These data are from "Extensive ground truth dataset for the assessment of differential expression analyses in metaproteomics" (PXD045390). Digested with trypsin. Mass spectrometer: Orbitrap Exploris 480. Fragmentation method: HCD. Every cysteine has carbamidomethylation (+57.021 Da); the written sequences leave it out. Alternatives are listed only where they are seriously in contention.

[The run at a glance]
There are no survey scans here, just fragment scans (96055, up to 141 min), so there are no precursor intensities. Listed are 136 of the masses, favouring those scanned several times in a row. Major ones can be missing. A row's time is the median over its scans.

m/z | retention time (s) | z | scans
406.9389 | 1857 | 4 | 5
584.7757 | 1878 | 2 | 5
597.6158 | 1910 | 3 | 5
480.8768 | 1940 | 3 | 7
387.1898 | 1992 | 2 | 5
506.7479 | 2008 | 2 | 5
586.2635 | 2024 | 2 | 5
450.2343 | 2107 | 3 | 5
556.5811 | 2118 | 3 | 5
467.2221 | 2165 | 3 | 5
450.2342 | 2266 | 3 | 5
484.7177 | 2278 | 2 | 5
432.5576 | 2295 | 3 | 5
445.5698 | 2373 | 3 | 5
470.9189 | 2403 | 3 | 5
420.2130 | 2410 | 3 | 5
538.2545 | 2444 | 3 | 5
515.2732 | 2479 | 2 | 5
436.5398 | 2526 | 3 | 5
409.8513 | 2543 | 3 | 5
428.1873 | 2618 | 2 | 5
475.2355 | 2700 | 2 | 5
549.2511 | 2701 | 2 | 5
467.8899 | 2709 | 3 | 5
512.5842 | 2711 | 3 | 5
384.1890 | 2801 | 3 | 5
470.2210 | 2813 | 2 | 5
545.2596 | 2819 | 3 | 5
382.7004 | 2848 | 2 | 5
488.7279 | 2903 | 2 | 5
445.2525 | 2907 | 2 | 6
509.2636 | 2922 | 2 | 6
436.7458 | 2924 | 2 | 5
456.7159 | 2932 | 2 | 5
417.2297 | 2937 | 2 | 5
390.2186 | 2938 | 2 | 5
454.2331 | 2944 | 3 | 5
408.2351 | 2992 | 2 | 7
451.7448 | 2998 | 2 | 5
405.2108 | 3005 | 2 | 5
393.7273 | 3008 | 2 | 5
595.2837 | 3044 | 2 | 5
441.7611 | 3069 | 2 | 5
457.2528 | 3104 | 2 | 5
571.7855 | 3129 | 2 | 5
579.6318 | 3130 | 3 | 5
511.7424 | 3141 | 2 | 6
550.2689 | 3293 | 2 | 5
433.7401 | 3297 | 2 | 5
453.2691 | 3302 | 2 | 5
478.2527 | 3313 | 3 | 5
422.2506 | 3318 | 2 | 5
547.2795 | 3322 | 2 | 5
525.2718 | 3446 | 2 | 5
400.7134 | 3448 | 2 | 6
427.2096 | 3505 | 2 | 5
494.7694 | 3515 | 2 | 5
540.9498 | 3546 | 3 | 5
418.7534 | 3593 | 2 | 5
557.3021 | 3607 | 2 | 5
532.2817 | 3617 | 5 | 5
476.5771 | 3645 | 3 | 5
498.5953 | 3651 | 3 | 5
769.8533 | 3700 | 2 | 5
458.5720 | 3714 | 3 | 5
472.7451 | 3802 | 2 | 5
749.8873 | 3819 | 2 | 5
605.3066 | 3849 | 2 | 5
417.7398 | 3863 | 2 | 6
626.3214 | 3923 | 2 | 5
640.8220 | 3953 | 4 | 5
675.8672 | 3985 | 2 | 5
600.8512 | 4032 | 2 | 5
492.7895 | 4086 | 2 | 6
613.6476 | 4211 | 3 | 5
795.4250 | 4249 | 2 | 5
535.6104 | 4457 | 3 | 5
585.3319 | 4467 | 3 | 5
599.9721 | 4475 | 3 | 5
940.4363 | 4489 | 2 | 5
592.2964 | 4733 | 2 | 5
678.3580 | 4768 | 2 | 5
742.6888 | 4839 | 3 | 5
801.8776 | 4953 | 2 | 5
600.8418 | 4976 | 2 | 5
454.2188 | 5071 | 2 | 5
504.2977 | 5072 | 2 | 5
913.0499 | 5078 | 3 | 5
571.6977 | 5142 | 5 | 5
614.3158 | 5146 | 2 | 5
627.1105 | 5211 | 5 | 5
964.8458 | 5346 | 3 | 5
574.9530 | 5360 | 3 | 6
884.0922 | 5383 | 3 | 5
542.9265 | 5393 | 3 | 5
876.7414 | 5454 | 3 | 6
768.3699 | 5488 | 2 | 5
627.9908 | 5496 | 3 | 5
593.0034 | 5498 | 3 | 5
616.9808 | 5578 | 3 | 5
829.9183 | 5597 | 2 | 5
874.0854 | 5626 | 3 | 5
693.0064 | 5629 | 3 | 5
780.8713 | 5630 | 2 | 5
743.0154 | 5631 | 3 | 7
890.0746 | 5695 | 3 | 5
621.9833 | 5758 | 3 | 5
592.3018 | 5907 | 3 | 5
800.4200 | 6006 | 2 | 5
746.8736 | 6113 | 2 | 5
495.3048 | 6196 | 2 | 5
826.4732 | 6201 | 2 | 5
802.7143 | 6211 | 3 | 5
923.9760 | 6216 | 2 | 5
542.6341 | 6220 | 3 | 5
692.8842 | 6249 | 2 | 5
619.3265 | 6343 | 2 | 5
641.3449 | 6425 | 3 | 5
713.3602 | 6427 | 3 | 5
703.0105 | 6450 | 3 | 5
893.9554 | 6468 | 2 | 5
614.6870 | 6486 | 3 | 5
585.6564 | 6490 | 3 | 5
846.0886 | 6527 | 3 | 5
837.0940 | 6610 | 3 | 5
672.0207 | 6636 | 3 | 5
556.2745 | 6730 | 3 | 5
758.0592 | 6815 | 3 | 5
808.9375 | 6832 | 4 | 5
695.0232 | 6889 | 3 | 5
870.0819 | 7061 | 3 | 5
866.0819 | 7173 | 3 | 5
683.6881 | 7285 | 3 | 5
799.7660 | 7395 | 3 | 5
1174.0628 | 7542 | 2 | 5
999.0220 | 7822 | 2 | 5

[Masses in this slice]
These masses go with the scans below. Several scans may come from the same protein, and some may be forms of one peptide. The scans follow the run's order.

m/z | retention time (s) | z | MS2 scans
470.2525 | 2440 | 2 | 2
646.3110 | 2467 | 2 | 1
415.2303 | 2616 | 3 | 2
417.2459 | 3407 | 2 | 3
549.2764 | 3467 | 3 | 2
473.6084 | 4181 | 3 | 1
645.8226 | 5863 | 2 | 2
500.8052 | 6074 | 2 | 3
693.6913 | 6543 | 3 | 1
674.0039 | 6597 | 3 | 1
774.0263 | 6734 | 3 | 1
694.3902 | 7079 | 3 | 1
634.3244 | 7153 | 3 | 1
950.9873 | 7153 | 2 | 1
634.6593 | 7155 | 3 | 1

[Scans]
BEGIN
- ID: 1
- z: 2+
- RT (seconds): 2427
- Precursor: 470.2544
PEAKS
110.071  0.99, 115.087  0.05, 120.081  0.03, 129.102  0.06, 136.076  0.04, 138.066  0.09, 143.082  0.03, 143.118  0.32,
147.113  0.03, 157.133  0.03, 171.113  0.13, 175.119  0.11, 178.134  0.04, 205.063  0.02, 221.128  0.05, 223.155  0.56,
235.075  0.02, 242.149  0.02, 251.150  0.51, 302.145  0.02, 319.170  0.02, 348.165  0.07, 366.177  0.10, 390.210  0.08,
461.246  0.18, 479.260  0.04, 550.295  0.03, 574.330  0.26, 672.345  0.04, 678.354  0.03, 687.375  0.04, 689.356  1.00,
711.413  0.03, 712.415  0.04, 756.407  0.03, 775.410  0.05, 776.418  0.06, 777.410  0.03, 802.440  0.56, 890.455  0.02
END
Proposed peptides:
#1 HLDLAAGSR, 0.70
#2 HLDIAAGSR, 0.25
Protein: Uncharacterized protein (RL2838, Q1MFE6, Rhizobium johnstonii)
Peak labels, taking the likeliest candidate: 110.071 imm(H); 115.087 AA-CO internal; 143.082 AA internal; 175.119 y(1); 223.155 a(2); 251.150 b(2); 302.145 y(3)-NH3; 319.170 y(3); 348.165 b(3)-H2O; 366.177 b(3); 390.210 y(4); 461.246 y(5); 479.260 b(4); 550.295 b(5); 574.330 y(6); 678.354 b(7); 689.356 y(7); 802.440 y(8)

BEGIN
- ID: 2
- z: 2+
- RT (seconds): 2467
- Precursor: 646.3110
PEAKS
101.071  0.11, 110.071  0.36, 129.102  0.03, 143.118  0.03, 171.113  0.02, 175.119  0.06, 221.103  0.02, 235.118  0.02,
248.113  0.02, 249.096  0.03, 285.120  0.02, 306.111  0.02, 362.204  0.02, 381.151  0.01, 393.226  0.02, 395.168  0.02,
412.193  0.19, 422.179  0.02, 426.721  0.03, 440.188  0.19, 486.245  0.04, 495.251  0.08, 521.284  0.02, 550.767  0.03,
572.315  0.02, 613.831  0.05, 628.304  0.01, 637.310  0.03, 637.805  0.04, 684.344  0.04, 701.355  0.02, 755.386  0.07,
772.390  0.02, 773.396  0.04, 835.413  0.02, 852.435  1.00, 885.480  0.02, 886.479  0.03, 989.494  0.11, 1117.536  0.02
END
Proposed peptides:
#1 SSQHPAYQAFR, 0.99
Protein: Uncharacterized protein (RL2838, Q1MFE6, Rhizobium johnstonii)
Peak labels: 101.071 imm(Q); 110.071 imm(H); 175.119 y(1); 235.118 HP internal; 285.120 b(3)-H2O; 393.226 y(3); 412.193 a(4); 422.179 b(4)-H2O; 426.721 y(7)++; 440.188 b(4); 495.251 y(8)++; 521.284 y(4); 550.767 y(9)-NH3++; 637.310 precursor-H2O++; 637.805 precursor-H2O++ isotope; 684.344 y(5); 755.386 y(6); 835.413 y(7)-NH3; 852.435 y(7); 989.494 y(8)
Another precursor seems to contribute: GTM[Oxidation]VLAEPDGRK/2 at m/z 645.33, with 306.111 b(3); 572.315 y(5); 701.355 y(6); 772.390 y(7); 885.480 y(8)

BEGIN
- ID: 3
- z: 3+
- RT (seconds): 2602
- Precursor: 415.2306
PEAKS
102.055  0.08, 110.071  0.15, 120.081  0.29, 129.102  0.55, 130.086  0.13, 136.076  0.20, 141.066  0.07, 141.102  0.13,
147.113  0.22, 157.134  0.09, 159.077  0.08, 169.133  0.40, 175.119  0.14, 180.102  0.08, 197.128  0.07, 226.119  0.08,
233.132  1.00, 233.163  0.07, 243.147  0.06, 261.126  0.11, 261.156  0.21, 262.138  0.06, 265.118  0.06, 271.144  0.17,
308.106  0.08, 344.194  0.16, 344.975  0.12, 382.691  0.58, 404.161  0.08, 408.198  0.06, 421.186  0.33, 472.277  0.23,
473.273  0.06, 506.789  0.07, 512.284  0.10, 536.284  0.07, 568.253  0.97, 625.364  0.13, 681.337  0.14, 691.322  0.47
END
Proposed peptides:
#1 KSQPAIM[Oxidation]PLDK, 0.90
Protein: Phenazine biosynthesis protein (RL3189, Q1MEF0, Rhizobium johnstonii)
Peak labels: 129.102 y(1)-H2O; 130.086 y(1)-NH3; 147.113 y(1); 262.138 y(2); 344.194 b(3); 472.277 y(4); 512.284 b(5); 625.364 b(6)

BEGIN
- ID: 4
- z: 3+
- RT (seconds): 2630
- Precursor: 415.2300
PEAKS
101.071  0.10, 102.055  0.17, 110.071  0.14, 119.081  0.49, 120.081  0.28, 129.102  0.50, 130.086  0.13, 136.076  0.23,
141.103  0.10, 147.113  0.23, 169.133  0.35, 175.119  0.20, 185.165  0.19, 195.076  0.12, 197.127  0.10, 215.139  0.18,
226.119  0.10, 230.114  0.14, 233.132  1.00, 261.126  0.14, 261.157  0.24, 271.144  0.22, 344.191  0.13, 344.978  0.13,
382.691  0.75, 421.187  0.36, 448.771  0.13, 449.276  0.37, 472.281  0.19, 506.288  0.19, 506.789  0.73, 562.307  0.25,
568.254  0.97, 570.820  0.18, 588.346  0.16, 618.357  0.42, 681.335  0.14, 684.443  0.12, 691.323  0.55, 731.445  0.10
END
Same precursor as scan 3 and at about the same time. Recurring here: that scan's b(3), y(1) and y(4).
Proposed peptides:
#1 KSQPAIM[Oxidation]PLDK, 0.90
Protein: Phenazine biosynthesis protein (RL3189, Q1MEF0, Rhizobium johnstonii)
Peak labels: 101.071 imm(Q); 129.102 y(1)-H2O; 130.086 y(1)-NH3; 147.113 y(1); 344.191 b(3); 472.281 y(4)

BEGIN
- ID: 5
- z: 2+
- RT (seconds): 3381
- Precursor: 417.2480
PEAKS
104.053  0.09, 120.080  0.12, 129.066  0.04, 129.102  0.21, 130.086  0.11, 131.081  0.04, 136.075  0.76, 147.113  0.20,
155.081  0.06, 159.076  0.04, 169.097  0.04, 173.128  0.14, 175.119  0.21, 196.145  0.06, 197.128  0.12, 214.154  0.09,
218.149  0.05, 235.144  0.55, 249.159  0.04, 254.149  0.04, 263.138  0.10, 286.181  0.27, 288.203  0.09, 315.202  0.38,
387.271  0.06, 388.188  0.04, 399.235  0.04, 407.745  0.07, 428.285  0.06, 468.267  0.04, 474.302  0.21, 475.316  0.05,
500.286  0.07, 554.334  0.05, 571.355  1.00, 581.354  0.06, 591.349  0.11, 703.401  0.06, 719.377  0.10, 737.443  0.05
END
Proposed peptides:
#1 VYPSVIR, 0.99
Protein: Uncharacterized protein (RL2838, Q1MFE6, Rhizobium johnstonii)
Peak labels: 136.075 imm(Y); 175.119 y(1); 235.144 a(2); 263.138 b(2); 286.181 y(5)++; 288.203 y(2); 387.271 y(3); 474.302 y(4); 571.355 y(5)

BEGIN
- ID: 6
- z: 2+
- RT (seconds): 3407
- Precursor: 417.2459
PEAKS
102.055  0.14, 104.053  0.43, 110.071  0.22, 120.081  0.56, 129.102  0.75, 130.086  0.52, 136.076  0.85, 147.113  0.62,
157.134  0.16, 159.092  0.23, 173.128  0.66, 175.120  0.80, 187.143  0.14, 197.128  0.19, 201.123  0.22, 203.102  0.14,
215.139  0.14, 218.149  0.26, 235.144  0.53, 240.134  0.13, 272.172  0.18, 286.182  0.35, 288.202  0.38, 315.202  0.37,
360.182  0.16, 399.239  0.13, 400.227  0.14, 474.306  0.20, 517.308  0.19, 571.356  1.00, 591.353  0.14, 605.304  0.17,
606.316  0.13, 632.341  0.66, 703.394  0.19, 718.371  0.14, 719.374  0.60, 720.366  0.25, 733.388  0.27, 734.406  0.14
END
Same precursor as scan 5 and at about the same time. The peaks in common include scan 5's y(1), y(2), y(4), y(5) and y(5)++.
Proposed peptides:
#1 VYPSVIR, 0.98
Protein: Uncharacterized protein (RL2838, Q1MFE6, Rhizobium johnstonii)
Peak labels: 136.076 imm(Y); 175.120 y(1); 235.144 a(2); 286.182 y(5)++; 288.202 y(2); 474.306 y(4); 571.356 y(5); 734.406 y(6)

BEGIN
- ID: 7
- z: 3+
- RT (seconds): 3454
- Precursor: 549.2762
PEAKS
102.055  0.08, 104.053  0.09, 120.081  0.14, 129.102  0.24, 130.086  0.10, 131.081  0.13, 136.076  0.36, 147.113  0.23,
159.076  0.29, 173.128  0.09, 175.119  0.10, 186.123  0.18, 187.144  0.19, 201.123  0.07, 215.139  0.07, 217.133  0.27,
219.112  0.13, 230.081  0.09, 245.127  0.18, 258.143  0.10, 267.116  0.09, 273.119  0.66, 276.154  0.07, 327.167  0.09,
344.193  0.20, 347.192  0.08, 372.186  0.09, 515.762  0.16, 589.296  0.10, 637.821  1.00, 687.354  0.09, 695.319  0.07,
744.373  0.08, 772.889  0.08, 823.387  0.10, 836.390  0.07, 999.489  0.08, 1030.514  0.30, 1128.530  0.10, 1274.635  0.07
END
Proposed peptides:
#1 TGNVPFPDRDTVAEK, 0.99
Protein: Uncharacterized protein (RL2838, Q1MFE6, Rhizobium johnstonii)
Peak labels: 102.055 imm(E); 120.081 imm(F); 129.102 y(1)-H2O; 130.086 y(1)-NH3; 131.081 a(2); 147.113 y(1); 159.076 b(2); 173.128 TV-CO internal; 201.123 TV internal; 245.127 a(3); 258.143 y(2)-H2O; 273.119 b(3); 276.154 y(2); 344.193 a(4); 347.192 y(3); 372.186 b(4); 515.762 y(9)++; 589.296 y(10)++; 637.821 y(11)++; 687.354 y(12)++; 744.373 y(13)++; 772.889 y(14)++; 1030.514 y(9); 1274.635 y(11)

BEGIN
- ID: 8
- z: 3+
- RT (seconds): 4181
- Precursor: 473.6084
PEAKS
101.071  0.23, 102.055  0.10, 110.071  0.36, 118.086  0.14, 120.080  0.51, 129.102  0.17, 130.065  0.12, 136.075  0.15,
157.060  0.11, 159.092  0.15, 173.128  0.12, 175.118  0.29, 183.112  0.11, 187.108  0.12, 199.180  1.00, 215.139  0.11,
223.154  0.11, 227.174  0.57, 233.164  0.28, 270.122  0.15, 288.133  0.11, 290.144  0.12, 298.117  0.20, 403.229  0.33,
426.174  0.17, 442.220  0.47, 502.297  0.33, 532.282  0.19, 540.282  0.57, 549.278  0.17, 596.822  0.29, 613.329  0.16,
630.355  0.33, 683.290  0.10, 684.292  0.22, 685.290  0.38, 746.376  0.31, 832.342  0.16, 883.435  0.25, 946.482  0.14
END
Proposed peptides:
#1 LLIPVHDVGATQR, 0.99
Protein: Phenazine biosynthesis protein (RL3189, Q1MEF0, Rhizobium johnstonii)
Peak labels: 101.071 imm(Q); 110.071 imm(H); 175.118 y(1); 199.180 a(2); 227.174 b(2); 442.220 y(8)++; 532.282 y(5); 540.282 y(10)++; 596.822 y(11)++; 746.376 y(7); 883.435 y(8)

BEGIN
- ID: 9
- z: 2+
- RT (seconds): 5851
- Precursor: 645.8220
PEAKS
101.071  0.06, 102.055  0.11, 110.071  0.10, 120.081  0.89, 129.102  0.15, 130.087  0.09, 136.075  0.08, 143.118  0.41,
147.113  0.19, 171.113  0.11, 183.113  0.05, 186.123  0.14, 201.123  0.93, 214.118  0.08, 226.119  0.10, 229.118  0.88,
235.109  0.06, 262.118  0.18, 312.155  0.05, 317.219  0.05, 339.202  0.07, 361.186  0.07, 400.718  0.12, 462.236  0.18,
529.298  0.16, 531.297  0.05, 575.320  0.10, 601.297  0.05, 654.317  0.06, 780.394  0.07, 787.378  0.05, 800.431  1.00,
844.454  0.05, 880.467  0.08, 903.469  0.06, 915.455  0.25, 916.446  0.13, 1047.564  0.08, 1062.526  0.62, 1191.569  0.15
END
Proposed peptides:
#1 VEFDPQLWEK, 0.99
Protein: Phenazine biosynthesis protein (RL3189, Q1MEF0, Rhizobium johnstonii)
Peak labels: 101.071 imm(Q); 102.055 imm(E); 120.081 imm(F); 129.102 y(1)-H2O; 130.087 y(1)-NH3; 147.113 y(1); 201.123 a(2); 226.119 PQ internal; 229.118 b(2); 339.202 PQL internal; 400.718 y(6)++; 462.236 y(3); 575.320 y(4); 800.431 y(6); 915.455 y(7); 1062.526 y(8); 1191.569 y(9)

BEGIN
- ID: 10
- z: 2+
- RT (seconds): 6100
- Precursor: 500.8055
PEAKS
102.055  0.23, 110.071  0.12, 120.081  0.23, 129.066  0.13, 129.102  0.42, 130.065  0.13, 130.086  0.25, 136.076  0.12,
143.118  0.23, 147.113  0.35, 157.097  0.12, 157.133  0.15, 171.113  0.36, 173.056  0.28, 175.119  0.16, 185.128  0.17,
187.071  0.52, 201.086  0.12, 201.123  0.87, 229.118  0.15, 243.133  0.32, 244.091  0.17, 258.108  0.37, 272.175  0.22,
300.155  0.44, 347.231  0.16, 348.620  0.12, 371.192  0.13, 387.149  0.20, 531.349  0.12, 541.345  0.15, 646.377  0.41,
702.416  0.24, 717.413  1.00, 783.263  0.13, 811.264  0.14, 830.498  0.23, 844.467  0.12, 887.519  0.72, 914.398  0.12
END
Proposed peptides:
#1 LGIADALSLK, 0.99
Protein: Phenazine biosynthesis protein (RL3189, Q1MEF0, Rhizobium johnstonii)
Peak labels: 129.102 y(1)-H2O; 130.086 y(1)-NH3; 143.118 a(2); 147.113 y(1); 171.113 b(2); 258.108 ADA internal; 300.155 IAD internal; 347.231 y(3); 371.192 IADA internal; 531.349 y(5); 646.377 y(6); 717.413 y(7); 830.498 y(8); 887.519 y(9)

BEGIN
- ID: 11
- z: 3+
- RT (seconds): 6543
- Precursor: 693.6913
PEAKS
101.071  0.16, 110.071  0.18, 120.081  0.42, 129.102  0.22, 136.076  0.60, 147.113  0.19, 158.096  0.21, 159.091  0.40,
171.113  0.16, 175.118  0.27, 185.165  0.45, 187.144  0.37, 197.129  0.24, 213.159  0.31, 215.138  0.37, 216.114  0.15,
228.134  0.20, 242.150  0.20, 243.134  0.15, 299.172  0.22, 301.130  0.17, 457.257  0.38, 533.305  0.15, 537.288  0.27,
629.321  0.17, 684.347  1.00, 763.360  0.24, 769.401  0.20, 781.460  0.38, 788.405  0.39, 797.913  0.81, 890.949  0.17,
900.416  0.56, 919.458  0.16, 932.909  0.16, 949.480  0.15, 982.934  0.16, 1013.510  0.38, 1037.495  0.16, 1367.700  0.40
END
Proposed peptides:
#1 AGLGWGGLPASVIHDDLTSGR, 0.99
Protein: HTH-type transcriptional regulator TtuA (RL1960, Q1MHV7, Rhizobium johnstonii)
Peak labels: 101.071 a(2); 110.071 imm(H); 159.091 imm(W); 171.113 GL internal; 175.118 y(1); 185.165 VI-CO internal; 187.144 LT-CO internal; 197.129 LT-H2O internal; 213.159 VI internal; 215.138 LT internal; 228.134 GLG internal; 242.150 b(3); 299.172 b(4); 301.130 GWG internal; 533.305 y(5); 684.347 y(13)++; 763.360 y(7); 769.401 y(15)++; 797.913 y(16)++; 890.949 y(17)++; 900.416 y(8); 919.458 y(18)++; 949.480 b(11)-H2O; 1013.510 y(9); 1367.700 y(13)

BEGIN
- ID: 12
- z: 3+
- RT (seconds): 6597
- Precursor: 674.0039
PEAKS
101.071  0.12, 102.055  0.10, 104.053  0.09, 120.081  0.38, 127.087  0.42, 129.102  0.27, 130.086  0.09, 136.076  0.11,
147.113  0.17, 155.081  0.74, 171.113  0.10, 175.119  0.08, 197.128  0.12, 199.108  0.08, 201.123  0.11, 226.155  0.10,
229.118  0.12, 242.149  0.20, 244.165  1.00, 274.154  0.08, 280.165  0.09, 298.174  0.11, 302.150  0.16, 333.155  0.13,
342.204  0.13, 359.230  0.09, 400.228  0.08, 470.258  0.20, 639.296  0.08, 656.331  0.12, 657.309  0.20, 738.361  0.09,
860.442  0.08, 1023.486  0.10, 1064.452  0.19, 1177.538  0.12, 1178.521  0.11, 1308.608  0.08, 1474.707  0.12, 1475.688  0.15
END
Proposed peptides: no peptide assigned

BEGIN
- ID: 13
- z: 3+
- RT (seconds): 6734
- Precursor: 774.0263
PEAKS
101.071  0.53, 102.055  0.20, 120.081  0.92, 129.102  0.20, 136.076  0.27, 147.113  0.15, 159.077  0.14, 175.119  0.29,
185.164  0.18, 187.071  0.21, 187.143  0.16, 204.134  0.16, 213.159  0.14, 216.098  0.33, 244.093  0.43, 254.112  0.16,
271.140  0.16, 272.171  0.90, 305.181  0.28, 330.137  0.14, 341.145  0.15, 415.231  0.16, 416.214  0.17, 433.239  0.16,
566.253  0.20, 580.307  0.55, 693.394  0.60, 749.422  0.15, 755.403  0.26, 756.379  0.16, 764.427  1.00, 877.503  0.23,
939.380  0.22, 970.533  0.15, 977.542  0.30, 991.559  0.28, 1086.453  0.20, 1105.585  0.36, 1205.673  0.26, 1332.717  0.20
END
Proposed peptides: unidentified

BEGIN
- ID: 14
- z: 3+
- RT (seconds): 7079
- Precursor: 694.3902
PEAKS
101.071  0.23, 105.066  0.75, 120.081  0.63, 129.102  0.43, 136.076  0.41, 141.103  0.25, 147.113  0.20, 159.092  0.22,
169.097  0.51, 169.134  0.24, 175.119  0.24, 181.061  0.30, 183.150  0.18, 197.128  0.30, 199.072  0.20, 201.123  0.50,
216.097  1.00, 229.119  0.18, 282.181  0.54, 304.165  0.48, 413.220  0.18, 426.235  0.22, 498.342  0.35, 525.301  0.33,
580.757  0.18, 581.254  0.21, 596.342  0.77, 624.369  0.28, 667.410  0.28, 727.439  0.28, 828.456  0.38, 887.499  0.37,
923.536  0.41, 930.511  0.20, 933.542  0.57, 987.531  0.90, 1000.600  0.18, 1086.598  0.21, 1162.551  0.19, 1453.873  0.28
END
Proposed peptides:
#1 SQPAIMPLDKLGIADALSLK, 0.60
#2 something else, 0.40
Protein: Phenazine biosynthesis protein (RL3189, Q1MEF0, Rhizobium johnstonii), if the peptide is right
Peak labels: 101.071 imm(Q); 129.102 y(1)-H2O; 147.113 y(1); 199.072 b(2)-NH3; 216.097 b(2); 727.439 y(14)++; 933.542 y(18)++; 1000.600 y(10); 1453.873 y(14)

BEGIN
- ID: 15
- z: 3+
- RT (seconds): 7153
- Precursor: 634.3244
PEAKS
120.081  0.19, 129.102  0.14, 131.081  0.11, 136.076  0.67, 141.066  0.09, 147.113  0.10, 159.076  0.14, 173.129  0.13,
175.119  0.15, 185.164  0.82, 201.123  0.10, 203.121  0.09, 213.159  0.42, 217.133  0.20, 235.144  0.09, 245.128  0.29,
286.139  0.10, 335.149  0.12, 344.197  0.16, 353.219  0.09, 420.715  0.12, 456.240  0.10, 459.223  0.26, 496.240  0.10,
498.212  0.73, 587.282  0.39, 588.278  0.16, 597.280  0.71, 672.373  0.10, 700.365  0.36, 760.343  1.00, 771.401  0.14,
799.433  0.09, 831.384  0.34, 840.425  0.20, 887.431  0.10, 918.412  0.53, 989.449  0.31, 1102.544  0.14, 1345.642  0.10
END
Proposed peptides:
#1 IVPFVDGALASAYVYCR, 0.99
Protein: Phenazine biosynthesis protein (RL3189, Q1MEF0, Rhizobium johnstonii)
Peak labels: 120.081 imm(F); 131.081 AS-CO internal; 136.076 imm(Y); 141.066 AS-H2O internal; 159.076 AS internal; 175.119 y(1); 185.164 a(2); 213.159 b(2); 217.133 PF-CO internal; 245.128 PF internal; 335.149 y(2); 344.197 VPF internal; 459.223 PFVD internal; 498.212 y(3); 587.282 PFVDGA internal; 597.280 y(4); 760.343 y(5); 799.433 b(8); 831.384 y(6); 918.412 y(7); 989.449 y(8)

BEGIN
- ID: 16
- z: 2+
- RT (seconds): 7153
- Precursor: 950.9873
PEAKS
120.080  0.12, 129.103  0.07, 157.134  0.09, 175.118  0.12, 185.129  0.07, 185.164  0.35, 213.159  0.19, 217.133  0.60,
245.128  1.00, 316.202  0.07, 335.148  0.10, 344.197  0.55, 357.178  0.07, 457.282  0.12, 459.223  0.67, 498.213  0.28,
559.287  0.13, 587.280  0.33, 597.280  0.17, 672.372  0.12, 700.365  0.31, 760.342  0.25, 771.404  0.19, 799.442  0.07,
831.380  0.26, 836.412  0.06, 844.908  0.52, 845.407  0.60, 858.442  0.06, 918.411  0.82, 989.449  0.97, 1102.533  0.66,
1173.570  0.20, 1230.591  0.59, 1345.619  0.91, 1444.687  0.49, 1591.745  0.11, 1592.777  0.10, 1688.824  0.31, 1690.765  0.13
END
Same neutral mass as scan 15, at another charge and at about the same time. The peaks in common include that scan's y(1), y(2), y(3), y(4), y(5), y(6), y(7) and y(8).
Proposed peptides:
#1 IVPFVDGALASAYVYCR, 0.99
Protein: Phenazine biosynthesis protein (RL3189, Q1MEF0, Rhizobium johnstonii)
Peak labels: 120.080 imm(F); 157.134 AL-CO internal; 175.118 y(1); 185.129 AL internal; 185.164 a(2); 213.159 b(2); 217.133 PF-CO internal; 245.128 PF internal; 335.148 y(2); 344.197 VPF internal; 357.178 DGAL internal; 457.282 b(4); 459.223 PFVD internal; 498.213 y(3); 587.280 PFVDGA internal; 597.280 y(4); 760.342 y(5); 831.380 y(6); 844.908 y(15)++; 845.407 y(15)++ isotope; 918.411 y(7); 989.449 y(8); 1102.533 y(9); 1173.570 y(10); 1230.591 y(11); 1345.619 y(12); 1444.687 y(13); 1591.745 y(14)

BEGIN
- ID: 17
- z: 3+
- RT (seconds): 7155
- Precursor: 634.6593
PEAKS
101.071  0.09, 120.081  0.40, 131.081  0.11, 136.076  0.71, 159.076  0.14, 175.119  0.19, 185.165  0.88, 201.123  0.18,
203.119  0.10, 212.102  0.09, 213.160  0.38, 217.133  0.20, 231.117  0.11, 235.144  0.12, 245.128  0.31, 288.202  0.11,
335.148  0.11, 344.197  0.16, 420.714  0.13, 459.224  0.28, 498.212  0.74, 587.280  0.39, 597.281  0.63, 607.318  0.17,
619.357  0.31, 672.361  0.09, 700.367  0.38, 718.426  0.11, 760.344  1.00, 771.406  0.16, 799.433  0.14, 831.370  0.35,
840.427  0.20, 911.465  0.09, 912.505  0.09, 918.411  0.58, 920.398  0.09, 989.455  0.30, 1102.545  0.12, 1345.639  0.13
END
Proposed peptides:
#1 IVPFVDGALASAYVYCR picked at isotope +1, 0.99
Protein: Phenazine biosynthesis protein (RL3189, Q1MEF0, Rhizobium johnstonii)
Peak labels: 120.081 imm(F); 131.081 AS-CO internal; 136.076 imm(Y); 159.076 AS internal; 175.119 y(1); 185.165 a(2); 213.160 b(2); 217.133 PF-CO internal; 245.128 PF internal; 335.148 y(2); 344.197 VPF internal; 459.224 PFVD internal; 498.212 y(3); 587.280 PFVDGA internal; 597.281 y(4); 760.344 y(5); 799.433 b(8); 918.411 y(7); 989.455 y(8); 1102.545 y(9)

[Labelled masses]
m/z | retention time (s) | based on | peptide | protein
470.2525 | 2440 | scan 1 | HLDLAAGSR (I or L uncertain) | Uncharacterized protein (Q1MFE6)
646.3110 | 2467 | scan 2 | SSQHPAYQAFR | Uncharacterized protein (Q1MFE6)
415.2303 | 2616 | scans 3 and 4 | KSQPAIM[Oxidation]PLDK | Phenazine biosynthesis protein (Q1MEF0)
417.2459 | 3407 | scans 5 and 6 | VYPSVIR | Uncharacterized protein (Q1MFE6)
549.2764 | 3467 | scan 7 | TGNVPFPDRDTVAEK | Uncharacterized protein (Q1MFE6)
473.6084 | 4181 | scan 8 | LLIPVHDVGATQR | Phenazine biosynthesis protein (Q1MEF0)
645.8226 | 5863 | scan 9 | VEFDPQLWEK | Phenazine biosynthesis protein (Q1MEF0)
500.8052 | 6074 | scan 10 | LGIADALSLK | Phenazine biosynthesis protein (Q1MEF0)
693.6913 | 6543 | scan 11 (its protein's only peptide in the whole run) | AGLGWGGLPASVIHDDLTSGR | HTH-type transcriptional regulator TtuA (Q1MHV7) (rests on one peptide)
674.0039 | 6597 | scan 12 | unlabelled | -
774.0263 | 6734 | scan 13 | unlabelled | -
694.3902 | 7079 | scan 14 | SQPAIMPLDKLGIADALSLK (uncertain) | Phenazine biosynthesis protein (Q1MEF0), if the peptide is right
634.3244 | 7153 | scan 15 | IVPFVDGALASAYVYCR | Phenazine biosynthesis protein (Q1MEF0)
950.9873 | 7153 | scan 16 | IVPFVDGALASAYVYCR | Phenazine biosynthesis protein (Q1MEF0)
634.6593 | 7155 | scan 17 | IVPFVDGALASAYVYCR picked at isotope +1 | Phenazine biosynthesis protein (Q1MEF0)

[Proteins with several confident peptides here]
- Scans 1, 2, 5, 6 and 7: 4 peptides of Uncharacterized protein (RL2838, Q1MFE6, Rhizobium johnstonii). These scans cover residues 6-20, 52-60, 92-102 and 114-120 of its 120 residues.
- Scans 3, 4, 8, 9, 10, 15, 16 and 17: 5 peptides of Phenazine biosynthesis protein (RL3189, Q1MEF0, Rhizobium johnstonii). These scans cover residues 129-149 and 170-209 of its 303 residues. Scan 14 may belong here too.